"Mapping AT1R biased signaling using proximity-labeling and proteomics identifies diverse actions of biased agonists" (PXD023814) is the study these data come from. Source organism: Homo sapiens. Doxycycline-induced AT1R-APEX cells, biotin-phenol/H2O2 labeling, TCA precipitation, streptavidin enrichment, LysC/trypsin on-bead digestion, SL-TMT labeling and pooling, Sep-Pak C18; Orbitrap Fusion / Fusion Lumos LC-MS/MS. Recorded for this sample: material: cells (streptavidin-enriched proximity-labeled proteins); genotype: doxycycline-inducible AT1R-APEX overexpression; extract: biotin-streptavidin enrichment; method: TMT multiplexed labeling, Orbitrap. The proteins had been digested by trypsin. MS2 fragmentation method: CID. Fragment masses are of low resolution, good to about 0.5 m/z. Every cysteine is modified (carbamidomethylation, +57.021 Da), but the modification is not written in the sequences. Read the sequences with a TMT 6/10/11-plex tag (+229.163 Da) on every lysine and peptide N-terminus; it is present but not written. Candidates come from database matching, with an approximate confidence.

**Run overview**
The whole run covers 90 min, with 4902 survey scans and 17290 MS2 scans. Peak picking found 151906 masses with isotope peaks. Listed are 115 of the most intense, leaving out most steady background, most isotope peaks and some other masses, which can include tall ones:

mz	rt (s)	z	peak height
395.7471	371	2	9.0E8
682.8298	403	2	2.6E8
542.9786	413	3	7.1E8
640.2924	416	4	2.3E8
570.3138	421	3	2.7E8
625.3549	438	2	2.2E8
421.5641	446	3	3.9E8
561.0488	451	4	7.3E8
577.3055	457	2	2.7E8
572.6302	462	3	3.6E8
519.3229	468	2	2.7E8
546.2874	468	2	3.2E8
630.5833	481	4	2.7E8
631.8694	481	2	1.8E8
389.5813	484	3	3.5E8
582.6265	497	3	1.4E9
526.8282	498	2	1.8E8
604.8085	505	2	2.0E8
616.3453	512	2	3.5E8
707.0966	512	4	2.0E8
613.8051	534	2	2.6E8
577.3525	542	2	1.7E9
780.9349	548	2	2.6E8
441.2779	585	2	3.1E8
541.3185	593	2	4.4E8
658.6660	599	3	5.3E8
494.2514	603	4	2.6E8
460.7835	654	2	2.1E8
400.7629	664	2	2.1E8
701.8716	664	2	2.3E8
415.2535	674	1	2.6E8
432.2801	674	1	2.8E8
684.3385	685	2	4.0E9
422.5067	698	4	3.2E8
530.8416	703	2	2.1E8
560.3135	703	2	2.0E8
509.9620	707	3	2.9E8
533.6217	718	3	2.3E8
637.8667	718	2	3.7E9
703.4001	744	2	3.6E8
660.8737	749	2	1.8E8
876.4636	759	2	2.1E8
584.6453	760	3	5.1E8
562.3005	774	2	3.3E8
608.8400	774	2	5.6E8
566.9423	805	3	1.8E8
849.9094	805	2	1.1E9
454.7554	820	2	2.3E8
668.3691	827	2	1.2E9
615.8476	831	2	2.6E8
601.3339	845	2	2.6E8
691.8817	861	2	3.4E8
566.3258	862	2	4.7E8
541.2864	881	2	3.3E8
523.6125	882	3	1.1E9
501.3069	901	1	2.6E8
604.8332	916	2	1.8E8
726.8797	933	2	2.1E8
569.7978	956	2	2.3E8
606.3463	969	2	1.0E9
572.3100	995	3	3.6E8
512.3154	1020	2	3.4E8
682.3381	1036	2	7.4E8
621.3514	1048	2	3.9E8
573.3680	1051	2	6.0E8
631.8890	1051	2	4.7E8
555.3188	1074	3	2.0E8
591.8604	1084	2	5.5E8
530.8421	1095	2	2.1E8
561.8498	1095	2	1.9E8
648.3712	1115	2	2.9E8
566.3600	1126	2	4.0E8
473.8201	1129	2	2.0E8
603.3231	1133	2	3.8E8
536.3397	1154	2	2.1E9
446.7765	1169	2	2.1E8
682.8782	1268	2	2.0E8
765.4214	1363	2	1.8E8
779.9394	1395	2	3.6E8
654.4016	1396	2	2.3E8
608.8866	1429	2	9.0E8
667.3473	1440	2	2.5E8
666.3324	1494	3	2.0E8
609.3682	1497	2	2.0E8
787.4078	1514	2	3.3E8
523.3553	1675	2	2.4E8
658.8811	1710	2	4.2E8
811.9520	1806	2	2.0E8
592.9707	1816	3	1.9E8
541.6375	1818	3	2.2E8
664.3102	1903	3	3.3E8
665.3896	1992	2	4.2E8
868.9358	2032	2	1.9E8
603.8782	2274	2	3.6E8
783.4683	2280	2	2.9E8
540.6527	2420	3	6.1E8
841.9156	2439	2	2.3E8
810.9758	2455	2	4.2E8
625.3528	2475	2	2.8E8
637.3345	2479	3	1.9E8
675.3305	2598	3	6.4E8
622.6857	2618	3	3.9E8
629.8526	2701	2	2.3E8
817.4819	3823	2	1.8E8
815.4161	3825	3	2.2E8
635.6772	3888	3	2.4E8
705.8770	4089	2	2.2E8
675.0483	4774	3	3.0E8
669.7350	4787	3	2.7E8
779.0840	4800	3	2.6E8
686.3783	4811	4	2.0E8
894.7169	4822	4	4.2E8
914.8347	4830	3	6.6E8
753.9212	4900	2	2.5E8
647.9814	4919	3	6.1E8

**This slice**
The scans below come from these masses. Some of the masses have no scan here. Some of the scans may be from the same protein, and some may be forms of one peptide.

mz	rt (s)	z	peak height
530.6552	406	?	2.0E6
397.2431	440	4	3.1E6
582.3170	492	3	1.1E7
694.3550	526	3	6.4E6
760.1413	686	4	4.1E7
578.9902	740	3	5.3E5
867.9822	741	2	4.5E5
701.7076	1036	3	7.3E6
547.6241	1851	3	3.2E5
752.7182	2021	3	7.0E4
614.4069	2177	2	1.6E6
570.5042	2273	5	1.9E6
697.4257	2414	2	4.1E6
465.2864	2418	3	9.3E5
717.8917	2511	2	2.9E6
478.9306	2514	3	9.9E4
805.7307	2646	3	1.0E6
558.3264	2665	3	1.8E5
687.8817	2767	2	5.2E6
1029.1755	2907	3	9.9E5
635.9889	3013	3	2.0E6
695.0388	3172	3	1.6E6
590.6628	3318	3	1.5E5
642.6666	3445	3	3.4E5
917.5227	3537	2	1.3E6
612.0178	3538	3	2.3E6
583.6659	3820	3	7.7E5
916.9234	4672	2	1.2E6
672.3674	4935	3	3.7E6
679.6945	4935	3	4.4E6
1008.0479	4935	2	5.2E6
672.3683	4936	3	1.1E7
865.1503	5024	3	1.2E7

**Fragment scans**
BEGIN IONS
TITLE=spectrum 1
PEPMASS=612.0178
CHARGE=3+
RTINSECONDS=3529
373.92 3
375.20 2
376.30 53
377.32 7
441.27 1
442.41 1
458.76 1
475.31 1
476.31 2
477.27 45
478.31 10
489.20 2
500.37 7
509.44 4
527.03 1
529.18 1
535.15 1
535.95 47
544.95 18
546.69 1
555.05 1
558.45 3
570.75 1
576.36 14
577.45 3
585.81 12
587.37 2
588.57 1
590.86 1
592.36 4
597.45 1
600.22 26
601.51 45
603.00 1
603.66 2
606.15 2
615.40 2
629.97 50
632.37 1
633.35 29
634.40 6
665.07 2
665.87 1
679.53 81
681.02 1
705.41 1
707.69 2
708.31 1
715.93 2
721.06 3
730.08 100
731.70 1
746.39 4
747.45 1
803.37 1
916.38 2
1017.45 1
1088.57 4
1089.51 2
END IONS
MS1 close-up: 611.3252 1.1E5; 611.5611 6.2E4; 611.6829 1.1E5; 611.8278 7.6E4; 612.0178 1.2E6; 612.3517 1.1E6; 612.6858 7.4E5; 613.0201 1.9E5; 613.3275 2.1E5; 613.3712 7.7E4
Suggested sequence: MTPEDLTAIGVTK - high, 99%
Peak labels: 376.30 y1 | 477.27 y2 | 576.36 y3 | 633.35 y4 | 746.39 y5 | 373.92 y5^2+ | 509.44 b7^2+ | 1088.57 b8 | 544.95 b8^2+ | 601.51 b9^2+ | 629.97 b10^2+ | 679.53 b11^2+ | 730.08 b12^2+ | 558.45 y3-H2O | 615.40 y4-H2O | 500.37 b7-H2O^2+ | 535.95 b8-H2O^2+ | 592.36 b9-H2O^2+ | 721.06 b12-H2O^2+ | 377.32 y1 M+1 | 478.31 y2 M+1 | 577.45 y3 M+1 | 634.40 y4 M+1 | 747.45 y5 M+1 | 1089.51 b8 M+1

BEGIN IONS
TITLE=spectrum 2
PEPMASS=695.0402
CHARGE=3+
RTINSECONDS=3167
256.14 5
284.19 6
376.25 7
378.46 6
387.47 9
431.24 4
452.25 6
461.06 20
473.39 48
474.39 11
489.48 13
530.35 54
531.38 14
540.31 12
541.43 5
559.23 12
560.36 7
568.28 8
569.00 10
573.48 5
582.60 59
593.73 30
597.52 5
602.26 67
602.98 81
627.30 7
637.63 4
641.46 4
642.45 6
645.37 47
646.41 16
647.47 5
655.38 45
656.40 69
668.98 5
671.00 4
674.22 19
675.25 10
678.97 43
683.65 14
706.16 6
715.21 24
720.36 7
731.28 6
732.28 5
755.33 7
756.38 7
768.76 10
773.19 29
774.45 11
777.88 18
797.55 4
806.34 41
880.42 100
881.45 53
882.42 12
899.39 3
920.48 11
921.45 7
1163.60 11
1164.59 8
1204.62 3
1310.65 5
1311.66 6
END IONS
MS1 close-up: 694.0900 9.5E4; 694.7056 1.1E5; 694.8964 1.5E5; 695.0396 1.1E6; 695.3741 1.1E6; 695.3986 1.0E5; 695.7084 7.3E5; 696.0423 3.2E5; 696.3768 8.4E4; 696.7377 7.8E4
Suggested sequence: PNVDPQPWFQDGPK - high, 99%
Peak labels: 376.25 y1 | 473.39 y2 | 530.35 y3 | 645.37 y4 | 387.47 y5^2+ | 920.48 y6 | 461.06 y6^2+ | 602.26 y8^2+ | 715.21 y10^2+ | 540.31 b3 | 655.38 b4 | 880.42 b6 | 489.48 b7^2+ | 1163.60 b8 | 582.60 b8^2+ | 1310.65 b9 | 777.88 b11^2+ | 806.34 b12^2+ | 755.33 y5-H2O | 573.48 b8-H2O^2+ | 474.39 y2 M+1 | 531.38 y3 M+1 | 541.43 b3 M+1 | 646.41 y4 M+1 | 881.45 b6 M+1 | 921.45 y6 M+1 | 1164.59 b8 M+1

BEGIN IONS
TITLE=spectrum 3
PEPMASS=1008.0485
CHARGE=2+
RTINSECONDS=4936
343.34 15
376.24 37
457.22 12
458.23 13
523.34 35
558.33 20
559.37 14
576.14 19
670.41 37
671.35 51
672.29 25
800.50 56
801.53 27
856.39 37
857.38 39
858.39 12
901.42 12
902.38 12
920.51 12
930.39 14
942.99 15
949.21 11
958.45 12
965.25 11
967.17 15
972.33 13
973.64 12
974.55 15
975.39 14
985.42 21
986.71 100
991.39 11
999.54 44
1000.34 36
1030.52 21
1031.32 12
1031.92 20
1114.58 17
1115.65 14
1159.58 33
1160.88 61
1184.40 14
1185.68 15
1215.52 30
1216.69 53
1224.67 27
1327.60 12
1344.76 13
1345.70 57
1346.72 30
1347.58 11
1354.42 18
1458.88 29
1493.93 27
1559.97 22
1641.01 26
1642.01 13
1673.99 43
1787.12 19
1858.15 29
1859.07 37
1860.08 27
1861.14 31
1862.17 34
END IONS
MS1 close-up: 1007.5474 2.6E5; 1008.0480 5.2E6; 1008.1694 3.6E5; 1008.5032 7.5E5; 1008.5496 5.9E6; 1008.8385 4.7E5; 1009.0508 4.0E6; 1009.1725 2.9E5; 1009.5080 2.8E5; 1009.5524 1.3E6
Suggested sequence: LNTLETEEWFFK - high, 99%
Peak labels: 376.24 y1 | 523.34 y2 | 670.41 y3 | 856.39 y4 | 985.42 y5 | 1114.58 y6 | 1215.52 y7 | 1344.76 y8 | 343.34 b1 | 457.22 b2 | 558.33 b3 | 671.35 b4 | 800.50 b5 | 901.42 b6 | 1030.52 b7 | 1159.58 b8 | 1345.70 b9 | 1327.60 b9-H2O or y8-NH3 | 672.29 b4 M+1 | 801.53 b5 M+1 | 1031.32 b7 M+1 | 1115.65 y6 M+1 | 1346.72 b9 M+1

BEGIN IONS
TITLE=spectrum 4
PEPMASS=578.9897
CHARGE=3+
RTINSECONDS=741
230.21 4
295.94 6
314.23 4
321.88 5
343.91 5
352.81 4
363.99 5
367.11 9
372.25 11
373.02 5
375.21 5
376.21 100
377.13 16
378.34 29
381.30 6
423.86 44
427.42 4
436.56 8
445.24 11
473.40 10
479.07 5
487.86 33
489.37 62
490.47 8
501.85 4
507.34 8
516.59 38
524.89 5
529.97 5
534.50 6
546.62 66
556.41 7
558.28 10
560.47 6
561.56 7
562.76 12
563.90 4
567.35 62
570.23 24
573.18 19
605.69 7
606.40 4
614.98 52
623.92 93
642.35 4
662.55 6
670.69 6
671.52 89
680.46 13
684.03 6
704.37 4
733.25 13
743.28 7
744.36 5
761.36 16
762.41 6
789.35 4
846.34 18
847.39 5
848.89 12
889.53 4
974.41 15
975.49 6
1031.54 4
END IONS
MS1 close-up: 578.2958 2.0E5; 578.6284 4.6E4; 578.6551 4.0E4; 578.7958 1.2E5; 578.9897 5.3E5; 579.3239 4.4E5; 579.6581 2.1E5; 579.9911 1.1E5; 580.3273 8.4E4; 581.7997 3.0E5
Suggested sequence: TNQCLQGQSLK - high, 99%
Peak labels: 376.21 y1 | 489.37 y2 | 704.37 y4 | 761.36 y5 | 381.30 y5^2+ | 889.53 y6 | 501.85 y7^2+ | 733.25 b4 | 367.11 b4^2+ | 846.34 b5 | 423.86 b5^2+ | 974.41 b6 | 487.86 b6^2+ | 1031.54 b7 | 516.59 b7^2+ | 623.92 b9^2+ | 680.46 b10^2+ | 558.28 y3-H2O | 372.25 y5-H2O^2+ | 507.34 b7-H2O^2+ | 614.98 b9-H2O^2+ | 671.52 b10-H2O^2+ | 445.24 b2 or y6^2+ | 377.13 y1 M+1 | 490.47 y2 M+1 | 762.41 y5 M+1 | 847.39 b5 M+1 | 975.49 b6 M+1

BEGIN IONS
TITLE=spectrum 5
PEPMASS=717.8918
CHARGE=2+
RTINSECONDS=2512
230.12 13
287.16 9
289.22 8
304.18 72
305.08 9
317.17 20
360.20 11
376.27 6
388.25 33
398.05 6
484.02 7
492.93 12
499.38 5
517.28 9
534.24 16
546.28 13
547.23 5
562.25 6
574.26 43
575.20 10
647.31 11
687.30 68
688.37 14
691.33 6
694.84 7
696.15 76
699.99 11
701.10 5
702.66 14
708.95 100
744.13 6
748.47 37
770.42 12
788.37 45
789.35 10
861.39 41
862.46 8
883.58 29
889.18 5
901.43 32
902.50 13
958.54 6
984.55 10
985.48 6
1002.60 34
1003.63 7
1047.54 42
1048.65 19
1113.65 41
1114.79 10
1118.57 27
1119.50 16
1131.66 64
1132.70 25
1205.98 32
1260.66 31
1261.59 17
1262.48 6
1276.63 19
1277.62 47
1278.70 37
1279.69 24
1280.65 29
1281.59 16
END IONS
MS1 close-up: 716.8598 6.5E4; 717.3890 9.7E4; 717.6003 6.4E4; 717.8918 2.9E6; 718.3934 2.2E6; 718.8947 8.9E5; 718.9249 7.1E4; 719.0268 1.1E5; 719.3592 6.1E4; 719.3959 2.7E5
Suggested sequence: SAWLTLTEER - high, 99%
Peak labels: 304.18 y2 | 534.24 y4 | 647.31 y5 | 748.47 y6 | 861.39 y7 | 1047.54 y8 | 1118.57 y9 | 317.17 b1 | 388.25 b2 | 574.26 b3 | 687.30 b4 | 788.37 b5 | 901.43 b6 | 1002.60 b7 | 1131.66 b8 | 1260.66 b9 | 287.16 y2-NH3 | 517.28 y4-NH3 | 770.42 b5-H2O | 883.58 b6-H2O | 984.55 b7-H2O | 1113.65 b8-H2O | 289.22 a1 | 360.20 a2 | 546.28 a3 | 708.95 prec-H2O^2+ | 575.20 b3 M+1 | 688.37 b4 M+1 | 789.35 b5 M+1 | 862.46 y7 M+1 | 902.50 b6 M+1 | 985.48 b7-H2O M+1 | 1003.63 b7 M+1 | 1048.65 y8 M+1 | 1114.79 b8-H2O M+1 | 1119.50 y9 M+1 | 1132.70 b8 M+1 | 1261.59 b9 M+1

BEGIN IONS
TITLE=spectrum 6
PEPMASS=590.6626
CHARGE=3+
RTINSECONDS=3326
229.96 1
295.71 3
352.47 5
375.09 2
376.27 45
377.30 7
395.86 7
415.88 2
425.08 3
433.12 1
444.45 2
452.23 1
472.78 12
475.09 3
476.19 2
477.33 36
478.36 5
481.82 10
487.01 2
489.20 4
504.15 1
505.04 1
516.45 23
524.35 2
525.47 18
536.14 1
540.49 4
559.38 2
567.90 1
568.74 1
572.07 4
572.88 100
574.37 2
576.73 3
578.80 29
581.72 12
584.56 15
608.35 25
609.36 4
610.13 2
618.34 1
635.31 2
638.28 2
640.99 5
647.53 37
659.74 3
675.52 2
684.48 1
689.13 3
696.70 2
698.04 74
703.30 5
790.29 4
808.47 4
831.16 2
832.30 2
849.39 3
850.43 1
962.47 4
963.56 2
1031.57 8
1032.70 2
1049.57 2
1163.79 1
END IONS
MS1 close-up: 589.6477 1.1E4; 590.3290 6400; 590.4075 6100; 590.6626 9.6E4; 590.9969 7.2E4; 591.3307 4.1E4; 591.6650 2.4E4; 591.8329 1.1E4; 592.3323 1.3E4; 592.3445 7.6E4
Suggested sequence: YPEETLSLMTK - high, 99%
Peak labels: 376.27 y1 | 477.33 y2 | 608.35 y3 | 808.47 y5 | 640.99 y9^2+ | 849.39 b5 | 962.47 b6 | 481.82 b6^2+ | 1049.57 b7 | 525.47 b7^2+ | 581.72 b8^2+ | 647.53 b9^2+ | 698.04 b10^2+ | 395.86 y5-H2O^2+ | 472.78 b6-H2O^2+ | 1031.57 b7-H2O | 516.45 b7-H2O^2+ | 572.88 b8-H2O^2+ | 584.56 prec-H2O^3+ | 377.30 y1 M+1 | 478.36 y2 M+1 | 609.36 y3 M+1 | 850.43 b5 M+1 | 963.56 b6 M+1 | 1032.70 b7-H2O M+1

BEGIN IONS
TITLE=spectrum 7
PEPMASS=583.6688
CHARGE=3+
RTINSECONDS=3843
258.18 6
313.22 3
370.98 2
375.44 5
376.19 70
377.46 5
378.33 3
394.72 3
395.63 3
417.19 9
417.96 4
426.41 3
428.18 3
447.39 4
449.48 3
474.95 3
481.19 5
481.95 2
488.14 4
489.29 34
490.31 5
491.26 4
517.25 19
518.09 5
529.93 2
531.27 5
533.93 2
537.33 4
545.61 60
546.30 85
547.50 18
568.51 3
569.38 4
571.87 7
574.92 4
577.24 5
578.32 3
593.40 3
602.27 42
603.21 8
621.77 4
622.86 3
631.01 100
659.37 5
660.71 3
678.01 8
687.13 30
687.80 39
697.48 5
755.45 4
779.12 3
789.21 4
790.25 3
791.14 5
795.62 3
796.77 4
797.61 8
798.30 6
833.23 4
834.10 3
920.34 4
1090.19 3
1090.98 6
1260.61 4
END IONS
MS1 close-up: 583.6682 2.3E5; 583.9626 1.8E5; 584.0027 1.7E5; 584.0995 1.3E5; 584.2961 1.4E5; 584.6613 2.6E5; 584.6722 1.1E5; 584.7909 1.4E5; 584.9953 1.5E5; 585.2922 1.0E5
Suggested sequence: DGNFGLQELGLK - fairly high, 90%
Peak labels: 376.19 y1 | 489.29 y2 | 546.30 y3 | 659.37 y4 | 394.72 y5^2+ | 417.19 b6^2+ | 481.19 b7^2+ | 545.61 b8^2+ | 602.27 b9^2+ | 1260.61 b10 | 631.01 b10^2+ | 687.80 b11^2+ | 488.14 a3 | 490.31 y2 M+1

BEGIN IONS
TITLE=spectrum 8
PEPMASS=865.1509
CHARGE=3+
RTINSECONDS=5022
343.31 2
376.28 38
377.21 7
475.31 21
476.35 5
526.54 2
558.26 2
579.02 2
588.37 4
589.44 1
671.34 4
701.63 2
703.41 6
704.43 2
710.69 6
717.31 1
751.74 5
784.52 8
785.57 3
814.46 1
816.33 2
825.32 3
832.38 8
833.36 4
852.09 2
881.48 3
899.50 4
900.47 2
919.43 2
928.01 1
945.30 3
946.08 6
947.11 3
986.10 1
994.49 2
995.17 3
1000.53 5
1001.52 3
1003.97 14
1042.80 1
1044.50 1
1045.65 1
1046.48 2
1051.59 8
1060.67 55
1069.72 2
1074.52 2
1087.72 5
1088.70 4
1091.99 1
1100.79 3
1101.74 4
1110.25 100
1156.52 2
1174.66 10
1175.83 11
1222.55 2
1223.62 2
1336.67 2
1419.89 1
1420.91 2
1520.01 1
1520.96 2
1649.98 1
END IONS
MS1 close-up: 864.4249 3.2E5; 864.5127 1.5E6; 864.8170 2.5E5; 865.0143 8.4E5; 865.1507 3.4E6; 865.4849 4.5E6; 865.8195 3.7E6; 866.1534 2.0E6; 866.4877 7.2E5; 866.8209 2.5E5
Suggested sequence: ISQLLDTSSPTFELEDLVK - high, 99%
Peak labels: 376.28 y1 | 475.31 y2 | 588.37 y3 | 703.41 y4 | 832.38 y5 | 1074.52 y7 | 671.34 b4 | 784.52 b5 | 899.50 b6 | 1000.53 b7 | 1087.72 b8 | 1174.66 b9 | 946.08 b15^2+ | 1003.97 b16^2+ | 579.02 b9-H2O^2+ | 994.49 b16-H2O^2+ | 1100.79 b18-H2O^2+ | 377.21 y1 M+1 | 476.35 y2 M+1 | 589.44 y3 M+1 | 704.43 y4 M+1 | 785.57 b5 M+1 | 833.36 y5 M+1 | 900.47 b6 M+1 | 1001.52 b7 M+1 | 1088.70 b8 M+1

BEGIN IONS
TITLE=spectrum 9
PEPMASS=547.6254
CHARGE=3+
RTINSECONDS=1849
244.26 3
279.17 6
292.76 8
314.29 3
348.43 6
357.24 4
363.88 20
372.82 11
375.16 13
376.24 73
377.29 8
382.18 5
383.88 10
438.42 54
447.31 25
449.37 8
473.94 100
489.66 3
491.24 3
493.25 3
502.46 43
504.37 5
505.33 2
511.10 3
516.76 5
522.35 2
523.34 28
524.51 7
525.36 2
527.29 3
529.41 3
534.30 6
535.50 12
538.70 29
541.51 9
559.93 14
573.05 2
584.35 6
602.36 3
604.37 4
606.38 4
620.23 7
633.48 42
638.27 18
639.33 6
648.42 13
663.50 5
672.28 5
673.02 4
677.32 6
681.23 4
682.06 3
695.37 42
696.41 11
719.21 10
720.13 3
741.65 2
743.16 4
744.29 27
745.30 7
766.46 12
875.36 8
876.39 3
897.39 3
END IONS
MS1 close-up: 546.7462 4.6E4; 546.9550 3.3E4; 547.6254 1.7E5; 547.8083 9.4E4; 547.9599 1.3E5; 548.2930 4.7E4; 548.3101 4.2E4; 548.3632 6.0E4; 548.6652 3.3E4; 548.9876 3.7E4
Suggested sequence: GCPTVMAGDFK - fairly high, 90%
Peak labels: 376.24 y1 | 523.34 y2 | 638.27 y3 | 695.37 y4 | 766.46 y5 | 383.88 y5^2+ | 897.39 y6 | 449.37 y6^2+ | 447.31 b2 | 744.29 b5 | 372.82 b5^2+ | 875.36 b6 | 438.42 b6^2+ | 473.94 b7^2+ | 502.46 b8^2+ | 559.93 b9^2+ | 633.48 b10^2+ | 363.88 b5-H2O^2+ | 377.29 y1 M+1 | 524.51 y2 M+1 | 639.33 y3 M+1 | 696.41 y4 M+1 | 745.30 b5 M+1 | 876.39 b6 M+1

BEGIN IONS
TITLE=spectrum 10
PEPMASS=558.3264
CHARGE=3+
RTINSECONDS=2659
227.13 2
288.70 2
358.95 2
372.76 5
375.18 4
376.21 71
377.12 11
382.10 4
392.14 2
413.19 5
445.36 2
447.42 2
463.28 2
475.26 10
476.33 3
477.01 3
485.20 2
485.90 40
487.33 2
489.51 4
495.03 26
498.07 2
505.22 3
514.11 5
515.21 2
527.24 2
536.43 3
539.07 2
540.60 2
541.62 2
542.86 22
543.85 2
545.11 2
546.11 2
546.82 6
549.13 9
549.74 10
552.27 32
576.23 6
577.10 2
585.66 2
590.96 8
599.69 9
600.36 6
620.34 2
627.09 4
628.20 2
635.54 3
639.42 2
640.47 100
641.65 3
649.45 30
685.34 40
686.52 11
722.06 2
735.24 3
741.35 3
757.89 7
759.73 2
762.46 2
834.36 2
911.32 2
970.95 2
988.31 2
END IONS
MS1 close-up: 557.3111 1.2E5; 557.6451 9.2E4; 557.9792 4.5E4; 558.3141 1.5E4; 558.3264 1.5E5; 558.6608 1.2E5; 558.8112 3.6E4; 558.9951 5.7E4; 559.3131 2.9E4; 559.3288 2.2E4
Suggested sequence: GIWVPEGETVK - fairly high, 95%
Peak labels: 376.21 y1 | 475.26 y2 | 576.23 y3 | 762.46 y5 | 495.03 y7^2+ | 685.34 b4 | 911.32 b6 | 549.74 b8^2+ | 599.69 b9^2+ | 649.45 b10^2+ | 485.90 y7-H2O^2+ | 640.47 b10-H2O^2+ | 552.27 prec-H2O^3+ | 377.12 y1 M+1 | 476.33 y2 M+1 | 577.10 y3 M+1 | 686.52 b4 M+1

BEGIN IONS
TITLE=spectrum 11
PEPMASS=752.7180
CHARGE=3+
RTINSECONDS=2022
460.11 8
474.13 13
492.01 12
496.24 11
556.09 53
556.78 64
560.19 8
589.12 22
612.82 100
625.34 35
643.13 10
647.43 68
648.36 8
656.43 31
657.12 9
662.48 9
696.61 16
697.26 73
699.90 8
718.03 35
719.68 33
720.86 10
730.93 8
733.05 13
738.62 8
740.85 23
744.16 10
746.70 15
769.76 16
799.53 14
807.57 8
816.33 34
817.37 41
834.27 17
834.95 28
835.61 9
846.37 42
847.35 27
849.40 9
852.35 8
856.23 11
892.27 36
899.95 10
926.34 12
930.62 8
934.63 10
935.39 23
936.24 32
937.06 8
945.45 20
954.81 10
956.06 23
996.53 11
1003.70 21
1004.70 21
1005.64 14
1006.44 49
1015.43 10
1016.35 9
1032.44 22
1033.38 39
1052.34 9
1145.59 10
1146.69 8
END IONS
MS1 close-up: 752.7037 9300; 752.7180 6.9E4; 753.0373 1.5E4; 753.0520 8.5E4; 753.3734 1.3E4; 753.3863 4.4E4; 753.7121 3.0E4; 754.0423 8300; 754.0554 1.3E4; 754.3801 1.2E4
Suggested sequence: EHEPPYEISVQEEITAR - high, 99%
Peak labels: 460.11 y4 | 589.12 y5 | 718.03 y6 | 846.37 y7 | 945.45 y8 | 1032.44 y9 | 1145.59 y10 | 719.68 y12^2+ | 816.33 y14^2+ | 496.24 b2 | 625.34 b3 | 556.09 b7^2+ | 612.82 b8^2+ | 656.43 b9^2+ | 769.76 b11^2+ | 834.27 b12^2+ | 1006.44 b15^2+ | 647.43 b9-H2O^2+ | 746.70 prec-H2O^3+ | 847.35 y7 M+1 | 1146.69 y10 M+1

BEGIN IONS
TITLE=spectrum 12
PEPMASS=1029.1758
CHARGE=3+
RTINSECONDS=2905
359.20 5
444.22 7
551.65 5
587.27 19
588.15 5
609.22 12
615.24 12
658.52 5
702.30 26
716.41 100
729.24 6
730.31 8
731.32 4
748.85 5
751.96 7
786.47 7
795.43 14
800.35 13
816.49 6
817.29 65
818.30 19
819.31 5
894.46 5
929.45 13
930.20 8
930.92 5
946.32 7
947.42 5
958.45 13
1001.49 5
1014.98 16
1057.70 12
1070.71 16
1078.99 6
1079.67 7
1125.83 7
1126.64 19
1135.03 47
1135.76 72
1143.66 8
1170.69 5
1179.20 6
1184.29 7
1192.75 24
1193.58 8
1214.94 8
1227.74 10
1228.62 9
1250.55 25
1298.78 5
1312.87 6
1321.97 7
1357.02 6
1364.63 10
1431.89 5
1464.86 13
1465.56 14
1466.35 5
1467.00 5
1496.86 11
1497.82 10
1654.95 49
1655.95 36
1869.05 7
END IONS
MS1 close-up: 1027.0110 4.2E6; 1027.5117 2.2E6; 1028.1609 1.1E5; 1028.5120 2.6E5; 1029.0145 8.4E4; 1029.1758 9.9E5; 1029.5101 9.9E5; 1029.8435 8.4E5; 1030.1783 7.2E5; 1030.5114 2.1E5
Suggested sequence: ELDDDERDVDASPTAGLQEAATLAPTR - high, 99%
Peak labels: 658.52 y6 | 729.24 y7 | 800.35 y8 | 929.45 y9 | 1057.70 y10 | 1170.69 y11 | 1227.74 y12 | 1496.86 y15 | 748.85 y15^2+ | 1654.95 y17 | 1869.05 y19 | 1070.71 y21^2+ | 1135.03 y22^2+ | 1192.75 y23^2+ | 1250.55 y24^2+ | 1364.63 y26^2+ | 359.20 b1 | 587.27 b3 | 702.30 b4 | 817.29 b5 | 946.32 b6 | 551.65 b7^2+ | 609.22 b8^2+ | 716.41 b10^2+ | 751.96 b11^2+ | 894.46 b14^2+ | 930.20 b15^2+ | 958.45 b16^2+ | 1014.98 b17^2+ | 1078.99 b18^2+ | 1143.66 b19^2+ | 1179.20 b20^2+ | 1321.97 b23^2+ | 1357.02 b24^2+ | 795.43 b12^2+ or y23^3+ | 588.15 b3 M+1 | 818.30 b5 M+1 | 947.42 b6 M+1 | 1228.62 y12 M+1 | 1497.82 y15 M+1 | 1655.95 y17 M+1

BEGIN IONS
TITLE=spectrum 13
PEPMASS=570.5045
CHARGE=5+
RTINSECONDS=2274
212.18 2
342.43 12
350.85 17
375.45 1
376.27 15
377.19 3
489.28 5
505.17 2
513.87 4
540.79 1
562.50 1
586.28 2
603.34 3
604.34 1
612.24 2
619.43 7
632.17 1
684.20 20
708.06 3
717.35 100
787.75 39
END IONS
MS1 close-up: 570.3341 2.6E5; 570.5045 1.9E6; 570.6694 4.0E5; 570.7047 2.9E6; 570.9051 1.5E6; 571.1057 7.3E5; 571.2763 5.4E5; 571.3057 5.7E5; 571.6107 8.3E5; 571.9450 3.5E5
Suggested sequence: unknown

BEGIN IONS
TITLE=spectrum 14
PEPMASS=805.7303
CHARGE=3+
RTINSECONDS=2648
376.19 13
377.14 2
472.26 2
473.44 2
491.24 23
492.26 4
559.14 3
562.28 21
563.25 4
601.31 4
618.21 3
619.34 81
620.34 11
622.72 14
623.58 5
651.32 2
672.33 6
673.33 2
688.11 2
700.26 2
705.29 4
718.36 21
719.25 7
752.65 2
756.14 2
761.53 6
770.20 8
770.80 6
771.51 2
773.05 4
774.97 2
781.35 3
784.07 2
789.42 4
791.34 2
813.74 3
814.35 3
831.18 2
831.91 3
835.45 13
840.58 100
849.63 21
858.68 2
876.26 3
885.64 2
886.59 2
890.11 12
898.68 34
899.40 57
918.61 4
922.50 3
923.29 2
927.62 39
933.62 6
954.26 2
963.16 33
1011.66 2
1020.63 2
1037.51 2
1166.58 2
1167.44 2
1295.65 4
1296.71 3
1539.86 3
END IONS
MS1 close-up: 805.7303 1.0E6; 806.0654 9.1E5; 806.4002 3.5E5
Suggested sequence: LESLYSDEEDESAVGADK - high, 99%
Peak labels: 376.19 y1 | 491.24 y2 | 562.28 y3 | 619.34 y4 | 718.36 y5 | 789.42 y6 | 472.26 b2 | 559.14 b3 | 672.33 b4 | 835.45 b5 | 922.50 b6 | 1037.51 b7 | 1166.58 b8 | 1295.65 b9 | 770.20 b11^2+ | 813.74 b12^2+ | 849.63 b13^2+ | 899.40 b14^2+ | 927.62 b15^2+ | 963.16 b16^2+ | 1020.63 b17^2+ | 601.31 y4-H2O | 840.58 b13-H2O^2+ | 890.11 b14-H2O^2+ | 377.14 y1 M+1 | 492.26 y2 M+1 | 563.25 y3 M+1 | 620.34 y4 M+1 | 673.33 b4 M+1 | 719.25 y5 M+1 | 1167.44 b8 M+1 | 1296.71 b9 M+1

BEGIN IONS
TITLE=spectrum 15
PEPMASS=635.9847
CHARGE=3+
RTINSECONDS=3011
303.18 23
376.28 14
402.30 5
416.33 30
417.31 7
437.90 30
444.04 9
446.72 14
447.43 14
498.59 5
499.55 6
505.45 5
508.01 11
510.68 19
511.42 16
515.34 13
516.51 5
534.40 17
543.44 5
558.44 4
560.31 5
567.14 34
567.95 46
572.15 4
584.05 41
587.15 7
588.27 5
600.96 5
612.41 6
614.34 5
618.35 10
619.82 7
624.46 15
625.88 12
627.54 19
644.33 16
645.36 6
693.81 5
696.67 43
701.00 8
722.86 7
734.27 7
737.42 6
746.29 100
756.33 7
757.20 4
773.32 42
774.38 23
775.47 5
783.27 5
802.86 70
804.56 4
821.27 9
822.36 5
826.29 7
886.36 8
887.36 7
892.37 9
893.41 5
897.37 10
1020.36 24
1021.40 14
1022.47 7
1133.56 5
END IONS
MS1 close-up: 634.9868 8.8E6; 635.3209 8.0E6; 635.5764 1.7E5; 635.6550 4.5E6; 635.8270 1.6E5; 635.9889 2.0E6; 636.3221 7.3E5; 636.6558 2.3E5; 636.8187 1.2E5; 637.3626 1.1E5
Suggested sequence: MDEESAQIEEVLQR - high, 99%
Peak labels: 303.18 y2 | 416.33 y3 | 515.34 y4 | 644.33 y5 | 886.36 y7 | 444.04 y7^2+ | 508.01 y8^2+ | 543.44 y9^2+ | 734.27 b4 | 821.27 b5 | 892.37 b6 | 446.72 b6^2+ | 1020.36 b7 | 510.68 b7^2+ | 1133.56 b8 | 567.14 b8^2+ | 696.67 b10^2+ | 746.29 b11^2+ | 802.86 b12^2+ | 756.33 y6-NH3 | 534.40 y9-H2O^2+ | 773.32 y6 or y13^2+ | 417.31 y3 M+1 | 516.51 y4 M+1 | 645.36 y5 M+1 | 757.20 y6-NH3 M+1 | 822.36 b5 M+1 | 893.41 b6 M+1 | 1021.40 b7 M+1

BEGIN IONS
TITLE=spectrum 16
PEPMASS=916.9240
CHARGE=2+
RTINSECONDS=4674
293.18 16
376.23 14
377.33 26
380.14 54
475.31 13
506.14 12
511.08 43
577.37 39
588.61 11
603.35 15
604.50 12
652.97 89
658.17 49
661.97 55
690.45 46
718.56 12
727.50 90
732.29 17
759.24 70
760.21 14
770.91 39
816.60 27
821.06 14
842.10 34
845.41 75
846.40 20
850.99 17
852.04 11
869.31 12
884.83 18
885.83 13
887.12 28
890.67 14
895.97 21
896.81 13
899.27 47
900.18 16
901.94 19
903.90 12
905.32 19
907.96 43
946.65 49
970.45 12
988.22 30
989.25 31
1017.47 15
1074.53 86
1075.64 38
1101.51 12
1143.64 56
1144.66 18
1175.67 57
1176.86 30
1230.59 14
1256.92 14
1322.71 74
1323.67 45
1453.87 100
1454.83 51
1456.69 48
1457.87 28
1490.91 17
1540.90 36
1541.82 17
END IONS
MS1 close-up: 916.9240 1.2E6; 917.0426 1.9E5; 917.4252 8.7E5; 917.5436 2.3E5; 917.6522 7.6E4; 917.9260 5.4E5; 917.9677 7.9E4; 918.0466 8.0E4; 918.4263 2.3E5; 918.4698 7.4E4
Suggested sequence: FPEELTQTFMSCN - high, 99%
Peak labels: 293.18 y2 | 380.14 y3 | 511.08 y4 | 658.17 y5 | 759.24 y6 | 887.12 y7 | 988.22 y8 | 1101.51 y9 | 1230.59 y10 | 1456.69 y12 | 377.33 b1 | 603.35 b3 | 732.29 b4 | 845.41 b5 | 946.65 b6 | 1074.53 b7 | 1175.67 b8 | 1322.71 b9 | 1453.87 b10 | 1540.90 b11 | 869.31 y7-H2O | 970.45 y8-H2O | 907.96 prec-H2O^2+ | 760.21 y6 M+1 | 846.40 b5 M+1 | 1075.64 b7 M+1 | 1176.86 b8 M+1 | 1323.67 b9 M+1 | 1454.83 b10 M+1 | 1457.87 y12 M+1 | 1541.82 b11 M+1

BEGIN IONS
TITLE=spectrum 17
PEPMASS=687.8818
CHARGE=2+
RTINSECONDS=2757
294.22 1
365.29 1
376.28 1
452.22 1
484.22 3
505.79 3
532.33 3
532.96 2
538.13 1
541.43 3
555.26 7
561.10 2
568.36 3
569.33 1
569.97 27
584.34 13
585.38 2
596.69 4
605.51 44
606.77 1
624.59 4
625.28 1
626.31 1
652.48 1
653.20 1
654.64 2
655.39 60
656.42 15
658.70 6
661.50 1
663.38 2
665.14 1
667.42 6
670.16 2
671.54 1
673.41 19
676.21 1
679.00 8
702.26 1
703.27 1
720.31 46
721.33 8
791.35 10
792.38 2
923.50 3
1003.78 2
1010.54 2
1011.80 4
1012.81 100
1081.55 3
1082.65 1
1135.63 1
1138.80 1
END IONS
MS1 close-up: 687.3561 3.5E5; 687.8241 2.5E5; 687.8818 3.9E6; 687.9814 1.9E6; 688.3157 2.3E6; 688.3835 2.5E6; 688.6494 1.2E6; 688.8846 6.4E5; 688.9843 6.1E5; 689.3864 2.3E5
Suggested sequence: QLLAPGNSAGAF - high, 99%
Peak labels: 452.22 y5 | 720.31 y8 | 791.35 y9 | 584.34 b3 | 655.39 b4 | 923.50 b7 | 1010.54 b8 | 1081.55 b9 | 679.00 prec-H2O^2+ | 585.38 b3 M+1 | 656.42 b4 M+1 | 721.33 y8 M+1 | 1082.65 b9 M+1

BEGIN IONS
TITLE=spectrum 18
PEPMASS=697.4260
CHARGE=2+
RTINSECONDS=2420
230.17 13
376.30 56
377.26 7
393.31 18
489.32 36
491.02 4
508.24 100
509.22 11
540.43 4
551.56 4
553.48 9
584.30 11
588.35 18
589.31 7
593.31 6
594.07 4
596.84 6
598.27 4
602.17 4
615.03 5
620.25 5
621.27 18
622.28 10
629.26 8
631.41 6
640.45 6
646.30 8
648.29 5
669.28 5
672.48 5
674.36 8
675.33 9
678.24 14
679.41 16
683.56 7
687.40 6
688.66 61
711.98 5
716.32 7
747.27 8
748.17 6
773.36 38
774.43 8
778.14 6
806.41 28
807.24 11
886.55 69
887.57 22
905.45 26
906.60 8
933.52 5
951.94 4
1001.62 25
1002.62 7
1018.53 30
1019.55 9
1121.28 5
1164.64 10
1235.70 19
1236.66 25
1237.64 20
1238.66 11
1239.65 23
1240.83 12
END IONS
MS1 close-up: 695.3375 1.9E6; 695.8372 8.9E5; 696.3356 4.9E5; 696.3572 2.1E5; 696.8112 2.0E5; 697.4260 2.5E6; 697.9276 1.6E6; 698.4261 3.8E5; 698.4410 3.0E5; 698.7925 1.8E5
Suggested sequence: YDLGQVIK - high, 99%
Peak labels: 376.30 y1 | 489.32 y2 | 588.35 y3 | 716.32 y4 | 773.36 y5 | 886.55 y6 | 1001.62 y7 | 393.31 b1 | 508.24 b2 | 621.27 b3 | 678.24 b4 | 806.41 b5 | 905.45 b6 | 1018.53 b7 | 593.31 a3 | 688.66 prec-H2O^2+ | 377.26 y1 M+1 | 509.22 b2 M+1 | 589.31 y3 M+1 | 774.43 y5 M+1 | 807.24 b5 M+1 | 887.57 y6 M+1 | 906.60 b6 M+1 | 1002.62 y7 M+1 | 1019.55 b7 M+1

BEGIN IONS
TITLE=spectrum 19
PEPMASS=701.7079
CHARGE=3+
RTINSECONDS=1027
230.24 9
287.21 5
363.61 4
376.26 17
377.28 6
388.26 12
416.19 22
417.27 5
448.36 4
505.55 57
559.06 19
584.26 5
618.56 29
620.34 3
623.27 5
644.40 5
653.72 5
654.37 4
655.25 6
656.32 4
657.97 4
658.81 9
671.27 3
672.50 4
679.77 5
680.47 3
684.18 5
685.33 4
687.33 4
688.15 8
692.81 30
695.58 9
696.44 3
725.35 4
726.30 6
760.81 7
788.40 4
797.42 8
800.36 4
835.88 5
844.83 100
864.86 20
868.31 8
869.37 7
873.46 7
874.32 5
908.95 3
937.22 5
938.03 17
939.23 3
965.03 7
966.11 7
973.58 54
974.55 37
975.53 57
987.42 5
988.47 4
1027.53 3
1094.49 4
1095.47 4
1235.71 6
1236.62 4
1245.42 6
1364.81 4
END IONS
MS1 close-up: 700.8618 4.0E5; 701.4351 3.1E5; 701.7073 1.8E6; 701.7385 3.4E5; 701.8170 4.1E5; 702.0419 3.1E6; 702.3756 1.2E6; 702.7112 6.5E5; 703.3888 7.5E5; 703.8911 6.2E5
Suggested sequence: GEPAAAAAPEAGASPVEK plus a sodium ion in place of a proton (+21.982 Da), site not determined - fairly high, 90%
Peak labels: 376.26 y1 | 505.55 y2 | 788.40 y5 | 987.42 y8 | 1235.71 y10 | 618.56 y10^2+ | 653.72 y11^2+ | 844.83 y16^2+ | 908.95 y17^2+ | 287.21 b1 | 416.19 b2 | 584.26 b4 | 655.25 b5 | 726.30 b6 | 797.42 b7 | 868.31 b8 | 559.06 b10^2+ | 658.81 b13^2+ | 864.86 b17^2+ | 692.81 b14-H2O^2+ | 388.26 a2 | 695.58 prec-H2O^3+ | 377.28 y1 M+1 | 417.27 b2 M+1 | 988.47 y8 M+1 | 1236.62 y10 M+1

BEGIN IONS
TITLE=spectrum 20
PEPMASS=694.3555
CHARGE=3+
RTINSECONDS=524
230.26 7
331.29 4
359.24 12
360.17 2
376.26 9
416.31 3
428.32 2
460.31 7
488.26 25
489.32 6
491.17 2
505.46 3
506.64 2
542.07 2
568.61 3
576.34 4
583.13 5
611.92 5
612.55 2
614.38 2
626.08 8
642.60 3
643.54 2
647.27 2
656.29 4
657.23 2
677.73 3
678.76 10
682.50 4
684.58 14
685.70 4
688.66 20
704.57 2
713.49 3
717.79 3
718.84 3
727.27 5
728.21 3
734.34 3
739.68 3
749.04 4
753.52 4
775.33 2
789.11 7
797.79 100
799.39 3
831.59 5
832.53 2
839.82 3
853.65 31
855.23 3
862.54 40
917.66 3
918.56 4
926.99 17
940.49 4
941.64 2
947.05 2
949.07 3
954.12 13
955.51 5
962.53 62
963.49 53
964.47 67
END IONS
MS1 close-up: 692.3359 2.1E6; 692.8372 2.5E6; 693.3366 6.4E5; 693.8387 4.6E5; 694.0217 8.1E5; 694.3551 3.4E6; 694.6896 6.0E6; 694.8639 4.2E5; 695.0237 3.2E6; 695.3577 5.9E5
Suggested sequence: unidentified

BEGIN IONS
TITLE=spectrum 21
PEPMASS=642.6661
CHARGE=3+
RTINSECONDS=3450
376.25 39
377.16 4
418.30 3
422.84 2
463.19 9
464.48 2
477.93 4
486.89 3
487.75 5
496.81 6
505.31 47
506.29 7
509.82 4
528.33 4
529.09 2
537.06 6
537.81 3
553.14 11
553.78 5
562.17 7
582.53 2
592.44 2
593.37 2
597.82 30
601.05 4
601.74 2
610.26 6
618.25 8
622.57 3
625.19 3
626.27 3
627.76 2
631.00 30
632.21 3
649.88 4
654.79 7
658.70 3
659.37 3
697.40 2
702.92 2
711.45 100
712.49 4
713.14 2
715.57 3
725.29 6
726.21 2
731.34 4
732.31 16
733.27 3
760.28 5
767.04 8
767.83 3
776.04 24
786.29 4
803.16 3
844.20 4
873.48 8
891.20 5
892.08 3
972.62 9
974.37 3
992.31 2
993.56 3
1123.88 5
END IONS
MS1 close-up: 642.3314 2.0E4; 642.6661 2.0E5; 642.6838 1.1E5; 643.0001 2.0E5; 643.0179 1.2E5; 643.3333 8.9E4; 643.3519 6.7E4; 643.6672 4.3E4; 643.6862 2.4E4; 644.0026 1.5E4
Suggested sequence: EQSWMTMANLEK - high, 99%
Peak labels: 376.25 y1 | 505.31 y2 | 618.25 y3 | 732.31 y4 | 760.28 b4 | 992.31 b6 | 597.82 b8^2+ | 711.45 b10^2+ | 776.04 b11^2+ | 873.48 b5-H2O | 553.14 b7-H2O^2+ | 377.16 y1 M+1 | 506.29 y2 M+1 | 733.27 y4 M+1

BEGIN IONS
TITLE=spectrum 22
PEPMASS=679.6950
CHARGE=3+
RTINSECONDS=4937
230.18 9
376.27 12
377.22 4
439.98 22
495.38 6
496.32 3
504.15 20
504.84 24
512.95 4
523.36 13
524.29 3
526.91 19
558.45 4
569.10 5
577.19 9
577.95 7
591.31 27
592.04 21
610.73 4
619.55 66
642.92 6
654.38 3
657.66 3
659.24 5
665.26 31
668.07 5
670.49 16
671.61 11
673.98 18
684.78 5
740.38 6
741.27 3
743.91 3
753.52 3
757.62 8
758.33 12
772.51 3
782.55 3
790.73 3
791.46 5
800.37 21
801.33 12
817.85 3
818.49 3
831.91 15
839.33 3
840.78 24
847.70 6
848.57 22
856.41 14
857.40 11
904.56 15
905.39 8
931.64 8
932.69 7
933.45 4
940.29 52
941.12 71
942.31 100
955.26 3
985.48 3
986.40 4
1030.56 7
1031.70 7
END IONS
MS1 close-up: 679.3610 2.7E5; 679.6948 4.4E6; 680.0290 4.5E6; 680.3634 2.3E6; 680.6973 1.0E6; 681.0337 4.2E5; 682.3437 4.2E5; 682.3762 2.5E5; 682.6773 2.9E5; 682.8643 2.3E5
Relative to scan 3, this peptide measures about 21.98 Da heavier. The peaks in common include that scan's b3, b5, y1, y2, y3, y4 and y5.
Suggested sequence: LNTLETEEWFFK with a sodium ion in place of a proton (+21.982 Da); the site is not settled - fairly high, 90%
Peak labels: 376.27 y1 | 523.36 y2 | 670.49 y3 | 856.41 y4 | 985.48 y5 | 619.55 y7^2+ | 740.38 y9^2+ | 558.45 b3 | 800.37 b5 | 526.91 b7^2+ | 591.31 b8^2+ | 758.33 b10^2+ | 654.38 b4-NH3 | 673.98 prec-H2O^3+ | 377.22 y1 M+1 | 524.29 y2 M+1 | 801.33 b5 M+1

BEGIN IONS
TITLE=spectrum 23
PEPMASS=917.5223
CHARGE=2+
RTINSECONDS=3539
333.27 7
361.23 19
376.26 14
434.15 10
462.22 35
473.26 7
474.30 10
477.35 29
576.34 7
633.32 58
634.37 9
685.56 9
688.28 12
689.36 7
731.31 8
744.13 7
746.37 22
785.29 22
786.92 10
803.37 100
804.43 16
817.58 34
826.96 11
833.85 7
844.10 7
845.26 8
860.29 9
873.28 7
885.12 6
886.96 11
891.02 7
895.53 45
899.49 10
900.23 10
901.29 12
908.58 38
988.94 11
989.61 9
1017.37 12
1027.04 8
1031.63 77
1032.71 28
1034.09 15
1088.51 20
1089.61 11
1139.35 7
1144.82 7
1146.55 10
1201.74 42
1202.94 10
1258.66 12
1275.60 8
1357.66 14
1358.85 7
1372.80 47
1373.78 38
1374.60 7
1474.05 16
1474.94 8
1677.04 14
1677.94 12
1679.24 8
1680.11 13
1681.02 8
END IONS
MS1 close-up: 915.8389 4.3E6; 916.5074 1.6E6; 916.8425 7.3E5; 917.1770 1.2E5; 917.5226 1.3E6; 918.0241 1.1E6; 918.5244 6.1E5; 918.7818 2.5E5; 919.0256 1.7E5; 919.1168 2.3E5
Same neutral mass as scan 1, in a different charge state and at about the same time. The peaks in common include scan 1's b8, y1, y2, y3, y4 and y5.
Suggested sequence: MTPEDLTAIGVTK - high, 99%
Peak labels: 376.26 y1 | 477.35 y2 | 576.34 y3 | 633.32 y4 | 746.37 y5 | 817.58 y6 | 1031.63 y8 | 1146.55 y9 | 1275.60 y10 | 1372.80 y11 | 361.23 b1 | 462.22 b2 | 688.28 b4 | 803.37 b5 | 1017.37 b7 | 1088.51 b8 | 1201.74 b9 | 1258.66 b10 | 1357.66 b11 | 785.29 b5-H2O | 333.27 a1 | 434.15 a2 | 908.58 prec-H2O^2+ | 634.37 y4 M+1 | 689.36 b4 M+1 | 804.43 b5 M+1 | 1032.71 y8 M+1 | 1089.61 b8 M+1 | 1202.94 b9 M+1 | 1358.85 b11 M+1 | 1373.78 y11 M+1

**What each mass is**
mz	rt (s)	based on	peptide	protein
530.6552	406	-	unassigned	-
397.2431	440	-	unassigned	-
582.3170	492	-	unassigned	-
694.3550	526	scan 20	unassigned	-
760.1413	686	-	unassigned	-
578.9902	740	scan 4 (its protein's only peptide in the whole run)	TNQCLQGQSLK	USP54 (rests on one peptide)
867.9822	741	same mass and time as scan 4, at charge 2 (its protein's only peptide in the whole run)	TNQCLQGQSLK	USP54 (rests on one peptide)
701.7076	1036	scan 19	GEPAAAAAPEAGASPVEK plus a sodium ion in place of a proton (+21.982 Da), site not determined	MARCKS
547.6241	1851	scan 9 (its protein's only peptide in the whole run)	GCPTVMAGDFK	TDRD7 (rests on one peptide)
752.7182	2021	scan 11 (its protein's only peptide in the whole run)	EHEPPYEISVQEEITAR	PANK4 (rests on one peptide)
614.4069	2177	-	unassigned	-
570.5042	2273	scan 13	unassigned	-
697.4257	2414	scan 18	YDLGQVIK	CAMKV
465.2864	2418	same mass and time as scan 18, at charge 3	YDLGQVIK	CAMKV
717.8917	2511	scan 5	SAWLTLTEER	UTRN
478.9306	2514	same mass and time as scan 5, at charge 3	SAWLTLTEER	UTRN
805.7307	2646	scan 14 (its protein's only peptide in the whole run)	LESLYSDEEDESAVGADK	SLC12A4 (rests on one peptide)
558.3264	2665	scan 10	GIWVPEGETVK	ERBB4
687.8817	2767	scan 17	QLLAPGNSAGAF	LYN
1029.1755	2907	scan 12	ELDDDERDVDASPTAGLQEAATLAPTR	PIEZO1
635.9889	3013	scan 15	MDEESAQIEEVLQR	UTRN
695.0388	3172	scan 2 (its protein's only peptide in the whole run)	PNVDPQPWFQDGPK	LIMD1 (rests on one peptide)
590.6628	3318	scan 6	YPEETLSLMTK	PRKDC
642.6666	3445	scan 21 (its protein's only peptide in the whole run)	EQSWMTMANLEK	DNAJC21 (rests on one peptide)
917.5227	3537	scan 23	MTPEDLTAIGVTK	CASKIN2 (or a close relative)
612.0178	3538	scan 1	MTPEDLTAIGVTK	CASKIN2 (or a close relative)
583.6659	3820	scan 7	DGNFGLQELGLK	ERBB4
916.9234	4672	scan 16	FPEELTQTFMSCN	EEF1G
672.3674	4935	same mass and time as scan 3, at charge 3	LNTLETEEWFFK	LYN
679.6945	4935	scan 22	LNTLETEEWFFK with a sodium ion in place of a proton (+21.982 Da); the site is not settled	LYN
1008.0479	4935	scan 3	LNTLETEEWFFK	LYN
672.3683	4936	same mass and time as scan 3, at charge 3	LNTLETEEWFFK	LYN
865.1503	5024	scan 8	ISQLLDTSSPTFELEDLVK	SCRN3

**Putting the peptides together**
- Scans 3, 17 and 22: 2 peptides of Tyrosine-protein kinase Lyn (LYN, P07948). These scans cover residues 121-132 and 142-153 of its 512 residues.
- Scans 5 and 15: 2 peptides of Utrophin (UTRN, P46939). These scans cover residues 431-440 and 1802-1815 of its 3433 residues.
- Scans 7 and 10: 2 peptides of Receptor tyrosine-protein kinase erbB-4 (ERBB4, Q15303). These scans cover residues 126-137 and 735-745 of its 1308 residues.